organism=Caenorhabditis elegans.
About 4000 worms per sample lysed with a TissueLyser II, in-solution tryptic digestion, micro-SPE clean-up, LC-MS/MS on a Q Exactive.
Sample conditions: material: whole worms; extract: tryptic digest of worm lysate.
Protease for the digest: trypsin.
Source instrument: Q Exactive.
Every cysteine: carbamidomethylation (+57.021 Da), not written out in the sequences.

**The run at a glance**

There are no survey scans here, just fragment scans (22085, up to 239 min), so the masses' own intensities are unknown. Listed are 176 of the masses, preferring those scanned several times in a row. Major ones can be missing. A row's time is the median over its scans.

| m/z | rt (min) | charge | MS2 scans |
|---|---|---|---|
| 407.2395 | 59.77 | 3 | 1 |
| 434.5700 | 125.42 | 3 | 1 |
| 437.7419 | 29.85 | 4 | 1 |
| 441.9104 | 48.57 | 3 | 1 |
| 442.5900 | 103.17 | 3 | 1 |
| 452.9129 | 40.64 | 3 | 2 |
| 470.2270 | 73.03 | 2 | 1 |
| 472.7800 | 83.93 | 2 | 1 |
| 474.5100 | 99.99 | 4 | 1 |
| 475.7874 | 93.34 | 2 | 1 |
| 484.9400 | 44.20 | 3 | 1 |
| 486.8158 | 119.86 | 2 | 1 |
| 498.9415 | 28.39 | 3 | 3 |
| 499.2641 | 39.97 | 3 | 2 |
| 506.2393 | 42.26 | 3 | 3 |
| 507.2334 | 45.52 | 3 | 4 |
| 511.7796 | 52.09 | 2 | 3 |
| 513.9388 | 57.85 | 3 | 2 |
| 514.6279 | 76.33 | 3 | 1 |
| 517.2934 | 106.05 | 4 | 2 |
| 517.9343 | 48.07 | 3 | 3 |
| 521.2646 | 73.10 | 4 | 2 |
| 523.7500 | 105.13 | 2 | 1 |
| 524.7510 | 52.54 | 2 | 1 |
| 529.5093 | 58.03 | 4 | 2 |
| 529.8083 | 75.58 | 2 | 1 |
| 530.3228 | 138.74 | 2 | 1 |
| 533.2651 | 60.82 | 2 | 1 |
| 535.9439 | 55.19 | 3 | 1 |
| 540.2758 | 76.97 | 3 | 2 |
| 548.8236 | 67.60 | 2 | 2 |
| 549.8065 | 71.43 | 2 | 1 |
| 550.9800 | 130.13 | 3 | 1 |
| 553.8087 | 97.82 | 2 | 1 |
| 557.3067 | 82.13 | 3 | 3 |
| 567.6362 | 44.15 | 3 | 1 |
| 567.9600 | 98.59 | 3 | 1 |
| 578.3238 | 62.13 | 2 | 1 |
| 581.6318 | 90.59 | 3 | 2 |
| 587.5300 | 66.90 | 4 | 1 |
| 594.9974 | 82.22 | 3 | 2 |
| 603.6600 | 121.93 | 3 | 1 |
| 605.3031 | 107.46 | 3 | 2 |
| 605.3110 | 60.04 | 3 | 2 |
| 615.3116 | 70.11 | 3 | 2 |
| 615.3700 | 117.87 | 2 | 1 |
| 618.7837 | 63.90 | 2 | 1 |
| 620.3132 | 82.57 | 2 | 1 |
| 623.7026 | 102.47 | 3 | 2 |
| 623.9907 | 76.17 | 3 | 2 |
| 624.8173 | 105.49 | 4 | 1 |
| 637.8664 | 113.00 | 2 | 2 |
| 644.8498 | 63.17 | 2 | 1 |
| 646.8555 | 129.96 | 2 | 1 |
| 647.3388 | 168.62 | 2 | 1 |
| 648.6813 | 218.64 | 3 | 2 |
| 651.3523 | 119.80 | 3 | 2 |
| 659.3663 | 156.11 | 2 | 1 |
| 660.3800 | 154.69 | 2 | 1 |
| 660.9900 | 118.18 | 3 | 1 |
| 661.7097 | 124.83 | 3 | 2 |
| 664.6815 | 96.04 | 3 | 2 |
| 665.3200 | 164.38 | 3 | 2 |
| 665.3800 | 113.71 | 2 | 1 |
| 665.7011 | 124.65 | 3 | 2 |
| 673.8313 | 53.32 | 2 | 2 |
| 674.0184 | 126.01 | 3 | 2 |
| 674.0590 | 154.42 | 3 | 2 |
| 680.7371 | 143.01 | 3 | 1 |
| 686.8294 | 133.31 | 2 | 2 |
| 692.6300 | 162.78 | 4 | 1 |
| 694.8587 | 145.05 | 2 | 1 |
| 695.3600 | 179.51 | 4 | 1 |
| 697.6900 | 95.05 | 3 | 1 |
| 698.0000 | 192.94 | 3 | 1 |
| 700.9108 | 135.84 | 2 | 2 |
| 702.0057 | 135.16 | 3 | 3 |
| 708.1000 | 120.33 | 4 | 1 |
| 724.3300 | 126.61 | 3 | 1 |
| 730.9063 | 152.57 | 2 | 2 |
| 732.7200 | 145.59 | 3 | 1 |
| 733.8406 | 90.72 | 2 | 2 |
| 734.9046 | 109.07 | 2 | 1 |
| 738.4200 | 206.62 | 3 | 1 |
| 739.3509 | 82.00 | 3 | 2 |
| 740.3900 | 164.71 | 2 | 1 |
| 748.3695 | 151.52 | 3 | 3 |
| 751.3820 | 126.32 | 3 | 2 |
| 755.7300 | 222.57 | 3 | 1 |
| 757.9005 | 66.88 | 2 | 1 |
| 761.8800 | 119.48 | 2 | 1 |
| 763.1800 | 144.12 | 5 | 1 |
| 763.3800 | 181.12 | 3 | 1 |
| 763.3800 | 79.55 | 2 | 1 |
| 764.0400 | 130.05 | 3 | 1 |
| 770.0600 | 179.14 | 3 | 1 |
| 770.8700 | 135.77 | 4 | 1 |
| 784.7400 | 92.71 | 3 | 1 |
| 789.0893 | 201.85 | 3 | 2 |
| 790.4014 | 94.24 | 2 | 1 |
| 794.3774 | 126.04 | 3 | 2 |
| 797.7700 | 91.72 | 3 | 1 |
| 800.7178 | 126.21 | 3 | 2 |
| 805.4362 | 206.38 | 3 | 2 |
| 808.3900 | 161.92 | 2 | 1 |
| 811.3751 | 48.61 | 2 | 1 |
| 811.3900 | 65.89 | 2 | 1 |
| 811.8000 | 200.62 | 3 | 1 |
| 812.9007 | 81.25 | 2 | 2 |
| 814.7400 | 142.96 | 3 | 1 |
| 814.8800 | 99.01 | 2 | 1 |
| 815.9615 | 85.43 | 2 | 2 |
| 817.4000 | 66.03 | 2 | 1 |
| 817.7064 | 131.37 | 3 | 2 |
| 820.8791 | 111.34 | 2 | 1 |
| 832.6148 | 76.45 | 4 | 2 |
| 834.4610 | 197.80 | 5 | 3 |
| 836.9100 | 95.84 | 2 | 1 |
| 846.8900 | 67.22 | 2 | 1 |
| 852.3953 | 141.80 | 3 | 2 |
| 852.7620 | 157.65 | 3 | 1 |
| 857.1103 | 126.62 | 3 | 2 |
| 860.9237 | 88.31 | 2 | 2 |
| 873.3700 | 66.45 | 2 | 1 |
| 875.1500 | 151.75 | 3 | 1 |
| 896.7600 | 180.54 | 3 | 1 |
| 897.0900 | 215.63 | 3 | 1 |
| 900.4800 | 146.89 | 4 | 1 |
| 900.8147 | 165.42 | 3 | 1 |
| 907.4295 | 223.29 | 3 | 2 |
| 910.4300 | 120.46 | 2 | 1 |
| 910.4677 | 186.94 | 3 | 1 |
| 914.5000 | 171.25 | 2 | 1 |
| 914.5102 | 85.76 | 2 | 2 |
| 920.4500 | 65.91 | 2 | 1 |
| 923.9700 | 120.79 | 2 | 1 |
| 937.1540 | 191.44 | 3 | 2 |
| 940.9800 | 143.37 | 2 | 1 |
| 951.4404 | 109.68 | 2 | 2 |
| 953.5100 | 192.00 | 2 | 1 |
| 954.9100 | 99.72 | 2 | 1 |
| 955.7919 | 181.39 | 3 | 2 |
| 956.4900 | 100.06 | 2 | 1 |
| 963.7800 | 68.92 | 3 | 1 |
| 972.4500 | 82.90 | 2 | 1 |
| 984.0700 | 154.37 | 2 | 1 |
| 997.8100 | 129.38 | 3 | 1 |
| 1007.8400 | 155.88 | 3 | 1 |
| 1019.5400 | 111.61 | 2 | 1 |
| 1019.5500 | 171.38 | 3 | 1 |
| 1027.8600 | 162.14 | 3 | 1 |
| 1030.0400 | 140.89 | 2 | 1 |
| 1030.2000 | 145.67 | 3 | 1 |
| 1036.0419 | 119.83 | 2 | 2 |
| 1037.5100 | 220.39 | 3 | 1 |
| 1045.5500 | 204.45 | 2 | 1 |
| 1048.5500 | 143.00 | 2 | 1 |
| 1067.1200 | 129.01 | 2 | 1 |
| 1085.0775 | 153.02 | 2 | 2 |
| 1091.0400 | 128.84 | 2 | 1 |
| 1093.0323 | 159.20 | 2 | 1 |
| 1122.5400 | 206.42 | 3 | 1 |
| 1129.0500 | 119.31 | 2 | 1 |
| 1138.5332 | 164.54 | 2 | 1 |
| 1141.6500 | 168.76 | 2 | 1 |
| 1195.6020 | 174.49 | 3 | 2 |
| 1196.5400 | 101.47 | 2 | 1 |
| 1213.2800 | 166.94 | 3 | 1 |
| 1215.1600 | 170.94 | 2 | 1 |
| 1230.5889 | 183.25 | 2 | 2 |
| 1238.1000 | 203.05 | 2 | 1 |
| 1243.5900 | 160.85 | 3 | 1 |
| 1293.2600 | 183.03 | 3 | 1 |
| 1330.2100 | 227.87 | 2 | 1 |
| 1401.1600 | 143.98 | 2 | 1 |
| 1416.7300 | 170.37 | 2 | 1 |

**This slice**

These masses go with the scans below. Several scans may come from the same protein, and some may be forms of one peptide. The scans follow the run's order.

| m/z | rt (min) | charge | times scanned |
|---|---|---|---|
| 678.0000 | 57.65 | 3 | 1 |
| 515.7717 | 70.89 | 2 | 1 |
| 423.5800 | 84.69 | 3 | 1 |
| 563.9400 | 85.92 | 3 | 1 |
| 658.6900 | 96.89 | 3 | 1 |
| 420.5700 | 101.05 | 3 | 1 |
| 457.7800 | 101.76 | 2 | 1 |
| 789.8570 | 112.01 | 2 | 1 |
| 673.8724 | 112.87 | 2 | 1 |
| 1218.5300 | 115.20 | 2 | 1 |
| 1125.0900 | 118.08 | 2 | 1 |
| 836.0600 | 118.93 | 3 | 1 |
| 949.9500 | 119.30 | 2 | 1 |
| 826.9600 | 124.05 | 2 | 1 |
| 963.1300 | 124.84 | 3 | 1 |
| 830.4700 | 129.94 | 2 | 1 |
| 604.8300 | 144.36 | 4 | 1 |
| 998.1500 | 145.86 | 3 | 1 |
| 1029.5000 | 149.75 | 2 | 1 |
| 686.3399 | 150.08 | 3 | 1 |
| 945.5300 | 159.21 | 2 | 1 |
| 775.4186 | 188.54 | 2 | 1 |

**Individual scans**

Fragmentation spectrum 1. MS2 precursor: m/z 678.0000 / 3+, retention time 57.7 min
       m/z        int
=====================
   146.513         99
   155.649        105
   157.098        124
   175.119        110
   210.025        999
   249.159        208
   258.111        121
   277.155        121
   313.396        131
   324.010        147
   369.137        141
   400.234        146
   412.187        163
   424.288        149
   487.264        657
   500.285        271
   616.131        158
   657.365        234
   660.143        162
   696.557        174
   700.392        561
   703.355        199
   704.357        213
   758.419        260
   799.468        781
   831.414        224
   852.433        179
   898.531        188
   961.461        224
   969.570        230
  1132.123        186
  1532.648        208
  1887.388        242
Hits:
  KIDSLCAGADENTGLSPQR - 90%
From: Translational repressor ifet-1 (ifet-1, Q20898)
Matched peaks:
y1 175.119
y3 400.234
y4 487.264
y6 657.365
y7 758.419

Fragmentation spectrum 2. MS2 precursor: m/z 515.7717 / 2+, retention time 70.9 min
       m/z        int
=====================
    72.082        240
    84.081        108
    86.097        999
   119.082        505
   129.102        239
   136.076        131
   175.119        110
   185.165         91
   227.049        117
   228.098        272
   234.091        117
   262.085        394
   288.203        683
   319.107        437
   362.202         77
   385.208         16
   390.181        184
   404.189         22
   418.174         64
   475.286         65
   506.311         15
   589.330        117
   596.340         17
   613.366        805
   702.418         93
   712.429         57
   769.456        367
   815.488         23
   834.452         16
Hits:
  TCGVPLDIR - 99%
From: DUF19 domain-containing protein (CELE_D1086.11, C6KRN4)
Matched peaks:
y1 175.119
y2 288.203
y5 613.366
y6 712.429
y7 769.456
b2 262.085
b3 319.107
b4 418.174
y5-NH3 596.340
a2 234.091
a4 390.181
Imm-V 72.082
Imm-L/I 86.097

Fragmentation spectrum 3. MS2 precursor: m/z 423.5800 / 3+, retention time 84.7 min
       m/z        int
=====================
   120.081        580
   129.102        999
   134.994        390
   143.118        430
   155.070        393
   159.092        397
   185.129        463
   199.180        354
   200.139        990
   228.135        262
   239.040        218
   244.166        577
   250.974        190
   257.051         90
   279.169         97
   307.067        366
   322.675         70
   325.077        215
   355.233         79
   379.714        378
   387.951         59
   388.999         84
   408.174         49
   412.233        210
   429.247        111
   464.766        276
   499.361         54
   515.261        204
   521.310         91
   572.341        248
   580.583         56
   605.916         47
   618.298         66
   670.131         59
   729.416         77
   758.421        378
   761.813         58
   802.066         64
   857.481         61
Hits:
  NLLAVWAKEPK - 90%
From: 26S proteasome non-ATPase regulatory subunit 8 (rpn-12, Q23449)
Matched peaks:
y2 244.166
y5 572.341
y6 758.421
y6++ 379.714
y7 857.481
y7++ 429.247
y8++ 464.766
y9++ 521.310
b2 228.135
y1-H2O 129.102
a2 200.139
int(WAKE) 515.261
Imm-W 159.092

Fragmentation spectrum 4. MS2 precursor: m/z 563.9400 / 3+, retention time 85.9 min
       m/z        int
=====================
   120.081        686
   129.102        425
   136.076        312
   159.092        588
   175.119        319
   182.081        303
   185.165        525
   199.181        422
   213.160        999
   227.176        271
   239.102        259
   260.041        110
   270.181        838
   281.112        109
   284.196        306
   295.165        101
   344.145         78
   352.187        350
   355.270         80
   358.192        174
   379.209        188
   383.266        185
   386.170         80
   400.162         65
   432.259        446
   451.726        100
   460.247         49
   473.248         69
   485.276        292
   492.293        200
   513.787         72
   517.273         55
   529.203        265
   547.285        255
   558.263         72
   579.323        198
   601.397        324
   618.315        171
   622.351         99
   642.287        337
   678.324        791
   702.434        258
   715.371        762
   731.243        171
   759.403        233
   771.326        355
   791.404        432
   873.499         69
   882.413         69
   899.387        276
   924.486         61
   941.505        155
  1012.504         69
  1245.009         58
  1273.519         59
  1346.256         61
Hits:
  HFDELEQIMDKER - 90%
From: SWI/SNF complex subunit SMARCC2 (swsn-1, H8ESF3)
Matched peaks:
y1 175.119
y3 432.259
y4 547.285
y5 678.324
y6 791.404
b3 400.162
b4 529.203
b5 642.287
b6 771.326
b6++ 386.170
b7 899.387
y7-NH3++ 451.726
precursor-NH3+++ 558.263
Imm-F 120.081

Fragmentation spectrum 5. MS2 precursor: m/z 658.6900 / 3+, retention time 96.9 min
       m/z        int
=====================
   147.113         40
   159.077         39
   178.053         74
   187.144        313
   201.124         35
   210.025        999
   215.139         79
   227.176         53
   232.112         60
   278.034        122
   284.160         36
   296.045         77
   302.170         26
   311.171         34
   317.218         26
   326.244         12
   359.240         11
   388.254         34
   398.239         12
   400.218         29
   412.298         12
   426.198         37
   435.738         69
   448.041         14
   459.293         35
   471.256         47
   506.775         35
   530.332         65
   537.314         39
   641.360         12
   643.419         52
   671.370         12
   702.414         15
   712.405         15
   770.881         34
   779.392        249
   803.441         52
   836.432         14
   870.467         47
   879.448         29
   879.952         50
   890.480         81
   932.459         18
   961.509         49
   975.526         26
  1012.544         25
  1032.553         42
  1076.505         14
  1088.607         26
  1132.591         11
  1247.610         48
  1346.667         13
Hits:
  SAIDKGVQAAAASCLAAAAVK at M+1 - 99%
From: SWI/SNF complex subunit SMARCC2 (swsn-1, H8ESF3)
Matched peaks:
y1 147.113
y3 317.218
y4 388.254
y5 459.293
y6 530.332
y7 643.419
y8 803.441
y9 890.480
y10 961.509
y11 1032.553
b2 159.077
b7 671.370
b8++ 400.218
b9 870.467
b9++ 435.738
b10++ 471.256
b11 1012.544
b11++ 506.775

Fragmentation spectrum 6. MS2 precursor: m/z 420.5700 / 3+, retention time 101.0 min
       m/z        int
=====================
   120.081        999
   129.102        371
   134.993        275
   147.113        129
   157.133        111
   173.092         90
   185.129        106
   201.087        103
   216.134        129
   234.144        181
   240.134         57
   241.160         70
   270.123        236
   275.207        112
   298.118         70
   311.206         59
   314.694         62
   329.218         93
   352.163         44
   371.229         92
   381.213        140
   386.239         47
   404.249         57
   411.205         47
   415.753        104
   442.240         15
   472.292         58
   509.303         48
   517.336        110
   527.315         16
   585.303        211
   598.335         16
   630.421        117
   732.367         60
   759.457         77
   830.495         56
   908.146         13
Hits:
  EWLAEIIEKK at M+1 - 99%
From: CHK kinase-like domain-containing protein (C29F7.2, O17621)
Matched peaks:
y1 147.113
y2 275.207
y3 404.249
y4 517.336
y5 630.421
y6 759.457
y7 830.495
y7++ 415.753
y8++ 472.292
y1-H2O 129.102
y3-H2O 386.239
y6-H2O++ 371.229
b2-H2O 298.118
b3-H2O 411.205

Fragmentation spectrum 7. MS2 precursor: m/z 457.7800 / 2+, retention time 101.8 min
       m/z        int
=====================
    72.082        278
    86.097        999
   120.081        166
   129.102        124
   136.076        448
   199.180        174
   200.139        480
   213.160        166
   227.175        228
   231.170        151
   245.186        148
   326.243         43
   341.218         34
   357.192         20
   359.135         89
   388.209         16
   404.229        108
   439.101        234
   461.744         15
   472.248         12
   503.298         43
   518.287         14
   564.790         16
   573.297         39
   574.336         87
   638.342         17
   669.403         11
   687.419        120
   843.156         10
Hits:
  NLLAVWAK - 90%
From: 26S proteasome non-ATPase regulatory subunit 8 (rpn-12, Q23449)
Matched peaks:
y3 404.229
y4 503.298
y5 574.336
y6 687.419
b3 341.218
y1-H2O 129.102
a2 200.139
int(LL-CO) 199.180
int(LL) 227.175
int(AVW) 357.192
Imm-V 72.082
Imm-L/I 86.097

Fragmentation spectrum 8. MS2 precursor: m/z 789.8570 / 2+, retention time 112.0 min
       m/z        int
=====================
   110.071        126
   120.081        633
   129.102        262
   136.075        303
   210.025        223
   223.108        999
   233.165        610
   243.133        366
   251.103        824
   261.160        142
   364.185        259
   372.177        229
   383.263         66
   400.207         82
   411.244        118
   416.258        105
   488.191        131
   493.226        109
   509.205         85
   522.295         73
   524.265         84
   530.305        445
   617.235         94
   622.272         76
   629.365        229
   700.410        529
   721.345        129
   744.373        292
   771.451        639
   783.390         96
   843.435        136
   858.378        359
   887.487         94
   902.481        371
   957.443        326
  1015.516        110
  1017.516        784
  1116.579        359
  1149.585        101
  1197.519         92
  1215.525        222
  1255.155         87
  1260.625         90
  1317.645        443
Hits:
  SYLEEVIQEHNMS - 99%
From: CHK kinase-like domain-containing protein (C29F7.2, O17621)
Matched peaks:
y4 488.191
y5 617.235
y7 858.378
y8 957.443
y10 1215.525
b2 251.103
b3 364.185
b4 493.226
b5 622.272
b6 721.345
y10-H2O 1197.519
a2 223.108
int(LEE) 372.177
Imm-H 110.071
Imm-Y 136.075

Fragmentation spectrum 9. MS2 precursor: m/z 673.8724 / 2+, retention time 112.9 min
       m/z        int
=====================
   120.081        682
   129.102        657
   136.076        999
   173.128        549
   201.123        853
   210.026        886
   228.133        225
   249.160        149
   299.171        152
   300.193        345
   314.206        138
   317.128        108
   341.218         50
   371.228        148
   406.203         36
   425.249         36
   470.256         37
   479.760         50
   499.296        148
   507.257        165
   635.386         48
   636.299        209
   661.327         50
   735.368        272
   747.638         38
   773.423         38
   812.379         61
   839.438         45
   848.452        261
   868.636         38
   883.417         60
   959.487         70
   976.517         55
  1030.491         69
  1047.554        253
Hits:
  SLVAQLVETQMK - 99%
From: SWI/SNF complex subunit SMARCC2 (swsn-1, H8ESF3)
Matched peaks:
y4 507.257
y5 636.299
y6 735.368
y7 848.452
y8 976.517
y9 1047.554
b2 201.123
b3 300.193
b4 371.228
b5 499.296
y1-H2O 129.102
y8-NH3 959.487
y8-H2O++ 479.760
a2 173.128
int(VAQ) 299.171
int(QLV) 341.218
Looks chimeric with: GVCFAMEYLEK, charge 2, m/z 673.81; its peaks: b3 317.128, y6 812.379, y7 883.417, y8 1030.491

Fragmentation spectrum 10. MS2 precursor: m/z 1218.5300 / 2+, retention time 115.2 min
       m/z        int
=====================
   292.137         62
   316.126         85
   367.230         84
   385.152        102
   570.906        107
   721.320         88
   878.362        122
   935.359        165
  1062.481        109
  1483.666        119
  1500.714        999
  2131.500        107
Hits:
  ECITDCGVPNNIIADAEANCAK at M+1 - 60%
  other - 40%
From: DUF19 domain-containing protein (CELE_D1086.11, C6KRN4), if the peptide is right
Matched peaks:
y8 878.362
y10 1062.481
y14 1500.714
b8 935.359
y14-NH3 1483.666
b3-H2O 385.152

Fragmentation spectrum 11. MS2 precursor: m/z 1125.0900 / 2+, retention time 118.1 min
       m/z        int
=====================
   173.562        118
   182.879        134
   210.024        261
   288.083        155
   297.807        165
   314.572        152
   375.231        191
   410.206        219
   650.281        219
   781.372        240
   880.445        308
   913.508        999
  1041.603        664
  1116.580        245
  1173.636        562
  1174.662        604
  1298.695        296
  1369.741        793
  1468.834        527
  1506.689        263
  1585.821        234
Hits:
  YVFEIEVAQEKPVNLDTVR - 90%
From: 26S proteasome non-ATPase regulatory subunit 8 (rpn-12, Q23449)
Matched peaks:
y3 375.231
y8 913.508
y9 1041.603
y11 1298.695
y12 1369.741
b3 410.206
b6 781.372
b7 880.445
precursor-NH3++ 1116.580

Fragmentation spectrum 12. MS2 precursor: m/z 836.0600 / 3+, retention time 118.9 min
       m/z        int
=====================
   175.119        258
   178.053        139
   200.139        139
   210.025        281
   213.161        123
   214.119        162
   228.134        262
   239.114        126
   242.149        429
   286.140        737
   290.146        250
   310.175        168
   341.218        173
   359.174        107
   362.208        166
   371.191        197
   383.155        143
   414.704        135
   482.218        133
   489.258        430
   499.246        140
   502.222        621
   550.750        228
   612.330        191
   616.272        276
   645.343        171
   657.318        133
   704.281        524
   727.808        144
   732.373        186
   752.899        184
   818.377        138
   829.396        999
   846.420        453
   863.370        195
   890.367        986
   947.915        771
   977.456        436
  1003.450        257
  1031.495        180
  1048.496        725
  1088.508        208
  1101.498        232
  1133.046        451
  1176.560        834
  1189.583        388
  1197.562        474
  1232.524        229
Hits:
  LHMQQNYANMVQAMNSGVGWAR - 90%
From: Translational repressor ifet-1 (ifet-1, Q20898)
Matched peaks:
y1 175.119
y4 489.258
y6 645.343
y7 732.373
y8 846.420
y9 977.456
y10 1048.496
y11 1176.560
b9++ 550.750
b10++ 616.272
y8-NH3 829.396
y8-H2O++ 414.704
int(GVG) 214.119
int(MVQ) 359.174
Looks chimeric with: IQEVPHEGPMCDLLWSDPDDR, charge 3, m/z 837.04; its peaks: b2 242.149, y2 290.146, b3 371.191, y4 502.222, y6 704.281, y7 890.367, y8 1003.450

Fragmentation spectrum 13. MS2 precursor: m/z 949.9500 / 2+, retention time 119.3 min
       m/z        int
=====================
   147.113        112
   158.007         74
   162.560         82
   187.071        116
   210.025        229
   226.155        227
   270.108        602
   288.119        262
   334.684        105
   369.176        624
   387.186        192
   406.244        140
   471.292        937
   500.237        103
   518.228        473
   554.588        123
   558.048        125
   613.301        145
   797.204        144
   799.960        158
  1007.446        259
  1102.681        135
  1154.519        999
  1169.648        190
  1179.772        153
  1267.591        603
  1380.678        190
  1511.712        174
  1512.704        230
Hits:
  DATVMLLFDNDEQMKK at M+1 - 99%
From: 26S proteasome non-ATPase regulatory subunit 8 (rpn-12, Q23449)
Matched peaks:
y1 147.113
y3 406.244
y8 1007.446
y9 1154.519
y10 1267.591
y11 1380.678
y12 1511.712
b2 187.071
b3 288.119
b4 387.186
b5 518.228
b3-H2O 270.108
b4-H2O 369.176
b6-H2O 613.301
y12 iso1 1512.704

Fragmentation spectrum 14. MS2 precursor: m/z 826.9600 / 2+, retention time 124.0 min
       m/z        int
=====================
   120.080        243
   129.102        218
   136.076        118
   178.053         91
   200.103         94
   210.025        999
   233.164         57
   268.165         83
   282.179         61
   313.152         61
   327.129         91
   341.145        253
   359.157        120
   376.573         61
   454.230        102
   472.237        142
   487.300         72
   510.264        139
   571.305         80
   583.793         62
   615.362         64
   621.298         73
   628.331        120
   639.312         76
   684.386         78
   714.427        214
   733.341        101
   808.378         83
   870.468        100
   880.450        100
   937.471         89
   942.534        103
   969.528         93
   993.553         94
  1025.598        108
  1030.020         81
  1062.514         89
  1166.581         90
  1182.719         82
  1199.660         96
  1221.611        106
Hits:
  GDSVILVVKNPLAQAE - 90%
From: Probable small nuclear ribonucleoprotein Sm D2 (snr-4, Q18786)
Matched peaks:
y6 628.331
y8 870.468
y9 969.528
b4 359.157
b5 472.237
b7 684.386
b10 1025.598
b4-H2O 341.145
b5-H2O 454.230
int(PLA) 282.179

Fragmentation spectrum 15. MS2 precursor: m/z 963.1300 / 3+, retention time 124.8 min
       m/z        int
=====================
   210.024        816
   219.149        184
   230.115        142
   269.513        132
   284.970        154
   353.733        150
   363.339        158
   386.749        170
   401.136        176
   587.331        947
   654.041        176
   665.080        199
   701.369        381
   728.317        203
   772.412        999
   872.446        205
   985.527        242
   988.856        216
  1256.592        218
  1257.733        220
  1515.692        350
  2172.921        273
Hits:
  NKSPELDAMLSSVGGGN[Deamidated]DENVANPMLAR - 45%
  NKSPELDAMLSSVGGGNDENVANPMLAR at M+1 - 10%
  other - 45%
A deamidated peptide is hard to tell from a heavier isotope of the unmodified one.
From: Translational repressor ifet-1 (ifet-1, Q20898), if the peptide is right
Matched peaks, assuming the first:
y5 587.331
y6 701.369
y7 772.412
y9 985.527
y15 1515.692
b12-NH3 1256.592

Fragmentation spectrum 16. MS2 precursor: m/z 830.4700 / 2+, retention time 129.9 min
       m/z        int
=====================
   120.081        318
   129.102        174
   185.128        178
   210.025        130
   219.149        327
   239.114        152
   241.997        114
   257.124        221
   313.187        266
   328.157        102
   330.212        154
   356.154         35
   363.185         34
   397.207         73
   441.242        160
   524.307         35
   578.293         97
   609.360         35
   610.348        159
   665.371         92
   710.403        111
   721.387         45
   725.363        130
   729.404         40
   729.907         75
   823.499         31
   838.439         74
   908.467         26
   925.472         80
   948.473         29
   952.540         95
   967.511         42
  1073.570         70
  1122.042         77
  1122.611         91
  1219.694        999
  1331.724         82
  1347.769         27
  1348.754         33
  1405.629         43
Hits:
  LAQQPGLELVSTYIK - 99%
From: CHK kinase-like domain-containing protein (C29F7.2, O17621)
Matched peaks:
y4 524.307
y6 710.403
y7 823.499
y8 952.540
y11 1219.694
y11++ 610.348
y12 1347.769
b2 185.128
b3 313.187
b4 441.242
y1-H2O 129.102
y12-H2O++ 665.371
y13-H2O++ 729.404
y13-NH3++ 729.907
b6-NH3 578.293
int(QQ) 257.124
int(PGLE) 397.207
int(PGLELV) 609.360

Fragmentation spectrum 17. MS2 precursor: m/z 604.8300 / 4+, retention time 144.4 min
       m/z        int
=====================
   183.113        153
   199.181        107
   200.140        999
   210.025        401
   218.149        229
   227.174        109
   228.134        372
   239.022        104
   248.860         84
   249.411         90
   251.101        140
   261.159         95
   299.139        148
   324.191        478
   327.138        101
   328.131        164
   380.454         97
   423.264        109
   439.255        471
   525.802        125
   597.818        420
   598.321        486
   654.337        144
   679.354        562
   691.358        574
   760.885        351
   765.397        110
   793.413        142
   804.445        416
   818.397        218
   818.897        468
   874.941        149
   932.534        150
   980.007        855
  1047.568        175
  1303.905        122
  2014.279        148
Hits:
  NLTKPLLDYYFDKLSSGLEAK at M+1 - 99%
From: CHK kinase-like domain-containing protein (C29F7.2, O17621)
Matched peaks:
y2 218.149
y7 691.358
y8 804.445
y9 932.534
y10 1047.568
y11++ 597.818
y12++ 679.354
y13++ 760.885
y14++ 818.397
y15++ 874.941
y17++ 980.007
b2 228.134
b8-H2O++ 439.255
a2 200.140
int(LL-CO) 199.181
int(LL) 227.174
y11++ iso1 598.321
y14++ iso1 818.897

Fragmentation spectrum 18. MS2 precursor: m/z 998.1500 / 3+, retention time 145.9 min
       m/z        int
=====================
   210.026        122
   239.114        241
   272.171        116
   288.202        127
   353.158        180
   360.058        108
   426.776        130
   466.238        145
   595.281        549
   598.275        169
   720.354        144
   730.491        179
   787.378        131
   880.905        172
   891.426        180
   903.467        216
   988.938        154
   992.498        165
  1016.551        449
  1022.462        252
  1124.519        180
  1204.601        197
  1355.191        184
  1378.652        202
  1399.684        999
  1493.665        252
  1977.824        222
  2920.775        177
Hits:
  LTSLSGSEKLPEWADGPTTMDDMIELR - 90%
From: Translational repressor ifet-1 (ifet-1, Q20898)
Matched peaks:
y2 288.202
y7 891.426
y8 1022.462
y12 1378.652
y13 1493.665
y17++ 988.938
b9 903.467
b10 1016.551

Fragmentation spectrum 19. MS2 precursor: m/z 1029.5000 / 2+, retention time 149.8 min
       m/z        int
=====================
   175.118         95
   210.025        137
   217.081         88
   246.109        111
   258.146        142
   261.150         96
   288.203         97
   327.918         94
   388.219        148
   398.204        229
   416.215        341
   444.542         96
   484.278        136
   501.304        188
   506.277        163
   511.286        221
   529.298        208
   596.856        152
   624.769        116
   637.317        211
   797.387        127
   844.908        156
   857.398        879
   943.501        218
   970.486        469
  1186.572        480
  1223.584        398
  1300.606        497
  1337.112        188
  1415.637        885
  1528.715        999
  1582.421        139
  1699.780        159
Hits:
  IGTSGILDNSELGYMSMIR at M+1 - 99%
From: CHK kinase-like domain-containing protein (C29F7.2, O17621)
Matched peaks:
y1 175.118
y2 288.203
y4 506.277
y5 637.317
y7 857.398
y8 970.486
y10 1186.572
y11 1300.606
y12 1415.637
y13 1528.715
b5 416.215
b6 529.298
b5-H2O 398.204
b6-H2O 511.286
a5 388.219
a6 501.304
int(SE) 217.081
int(GTS) 246.109
int(SGI) 258.146

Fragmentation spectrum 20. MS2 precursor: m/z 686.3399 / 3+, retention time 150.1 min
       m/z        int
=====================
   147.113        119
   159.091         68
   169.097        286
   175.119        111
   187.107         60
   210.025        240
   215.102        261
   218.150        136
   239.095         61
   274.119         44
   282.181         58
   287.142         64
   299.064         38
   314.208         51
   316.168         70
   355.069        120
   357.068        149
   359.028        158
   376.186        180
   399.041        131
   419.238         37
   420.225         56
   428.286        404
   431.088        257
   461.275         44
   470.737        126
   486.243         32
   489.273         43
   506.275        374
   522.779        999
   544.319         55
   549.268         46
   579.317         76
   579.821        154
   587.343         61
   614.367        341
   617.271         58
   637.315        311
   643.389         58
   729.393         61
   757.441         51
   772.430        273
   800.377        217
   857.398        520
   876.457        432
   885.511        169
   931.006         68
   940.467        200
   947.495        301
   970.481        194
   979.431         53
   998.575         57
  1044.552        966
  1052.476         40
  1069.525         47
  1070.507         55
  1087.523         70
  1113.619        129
Hits:
  IGTSGILDNSELGYMSMIR - 90%
From: CHK kinase-like domain-containing protein (C29F7.2, O17621)
Matched peaks:
y1 175.119
y3 419.238
y4 506.275
y5 637.315
y6 800.377
y7 857.398
y8 970.481
b11 1087.523
b10-H2O 940.467
b11-NH3 1070.507
Looks chimeric with: VDIPAFDWPIAK, charge 2, m/z 686.37; its peaks: y1 147.113, b2 215.102, y2 218.150, y4 428.286, y5 614.367, y6 729.393, y7 876.457, y8 947.495, y9 1044.552

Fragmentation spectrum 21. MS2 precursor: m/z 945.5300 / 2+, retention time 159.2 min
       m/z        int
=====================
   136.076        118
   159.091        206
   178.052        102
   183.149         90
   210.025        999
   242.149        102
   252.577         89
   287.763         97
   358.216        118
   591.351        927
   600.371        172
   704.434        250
Hits:
  IMLDTIRREIATSIEK at M+1 - 30%
  other - 70%
From: 26S proteasome non-ATPase regulatory subunit 8 (rpn-12, Q23449), if the peptide is right
Matched peaks:
b3 358.216

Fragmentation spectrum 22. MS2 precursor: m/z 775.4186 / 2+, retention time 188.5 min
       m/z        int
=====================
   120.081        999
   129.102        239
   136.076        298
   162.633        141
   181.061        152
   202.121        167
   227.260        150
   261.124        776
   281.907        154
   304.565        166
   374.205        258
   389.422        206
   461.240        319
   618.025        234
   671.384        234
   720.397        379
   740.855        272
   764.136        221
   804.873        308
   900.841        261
Hits:
  [Acetyl]-AFLSQLQGGFAQLK - 90%
From: Carbonic anhydrase (cah-6, O02637)
Matched peaks:
y7 720.397
b2 261.124
b3 374.205
b4 461.240
y1-H2O 129.102
Imm-F 120.081

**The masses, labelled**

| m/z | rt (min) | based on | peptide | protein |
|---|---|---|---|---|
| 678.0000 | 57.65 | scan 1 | KIDSLCAGADENTGLSPQR | ifet-1 |
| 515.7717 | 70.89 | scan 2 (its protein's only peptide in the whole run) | TCGVPLDIR | DUF19 domain-containing protein (C6KRN4) (rests on one peptide) |
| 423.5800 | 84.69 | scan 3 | NLLAVWAKEPK | rpn-12 |
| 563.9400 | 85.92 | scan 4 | HFDELEQIMDKER | swsn-1 |
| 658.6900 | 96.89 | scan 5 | SAIDKGVQAAAASCLAAAAVK at M+1 | swsn-1 |
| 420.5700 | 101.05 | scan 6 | EWLAEIIEKK at M+1 | C29F7.2 |
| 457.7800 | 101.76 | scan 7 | NLLAVWAK | rpn-12 |
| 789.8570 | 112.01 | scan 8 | SYLEEVIQEHNMS | C29F7.2 |
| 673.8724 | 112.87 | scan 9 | SLVAQLVETQMK | swsn-1 |
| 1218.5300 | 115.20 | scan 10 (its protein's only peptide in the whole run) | ECITDCGVPNNIIADAEANCAK at M+1 (uncertain) | DUF19 domain-containing protein (C6KRN4), if the peptide is right (rests on one peptide) |
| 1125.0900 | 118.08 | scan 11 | YVFEIEVAQEKPVNLDTVR | rpn-12 |
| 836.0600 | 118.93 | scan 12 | LHMQQNYANMVQAMNSGVGWAR | ifet-1 |
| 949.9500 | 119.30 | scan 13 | DATVMLLFDNDEQMKK at M+1 | rpn-12 |
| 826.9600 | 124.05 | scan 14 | GDSVILVVKNPLAQAE | snr-4 |
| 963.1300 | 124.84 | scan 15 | NKSPELDAMLSSVGGGN[Deamidated]DENVANPMLAR (only a guess) | ifet-1, if the peptide is right |
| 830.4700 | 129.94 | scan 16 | LAQQPGLELVSTYIK | C29F7.2 |
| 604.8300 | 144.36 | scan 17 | NLTKPLLDYYFDKLSSGLEAK at M+1 | C29F7.2 |
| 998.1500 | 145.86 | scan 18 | LTSLSGSEKLPEWADGPTTMDDMIELR | ifet-1 |
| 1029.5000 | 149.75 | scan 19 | IGTSGILDNSELGYMSMIR at M+1 | C29F7.2 |
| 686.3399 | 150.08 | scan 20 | IGTSGILDNSELGYMSMIR | C29F7.2 |
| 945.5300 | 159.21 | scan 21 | IMLDTIRREIATSIEK at M+1 (only a guess) | rpn-12, if the peptide is right |
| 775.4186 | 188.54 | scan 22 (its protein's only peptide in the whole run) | [Acetyl]-AFLSQLQGGFAQLK | cah-6 (rests on one peptide) |

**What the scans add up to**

- Scans 1, 12 and 18: 3 peptides of Translational repressor ifet-1 (ifet-1, Q20898). These scans cover residues 86-104, 189-215 and 602-623 of its 761 residues. Scan 15 may belong here too.
- Scans 3, 7, 11 and 13: 4 peptides of 26S proteasome non-ATPase regulatory subunit 8 (rpn-12, Q23449). These scans cover residues 7-17, 187-202 and 216-234 of its 250 residues. Scan 21 may belong here too.
- Scans 4, 5 and 9: 3 peptides of SWI/SNF complex subunit SMARCC2 (swsn-1, H8ESF3). These scans cover residues 440-460, 474-485 and 493-505 of its 792 residues.
- Scans 6, 8, 16, 17, 19 and 20: 5 peptides of CHK kinase-like domain-containing protein (C29F7.2, O17621). These scans cover residues 14-23, 30-48, 212-226, 303-323 and 382-394 of its 394 residues.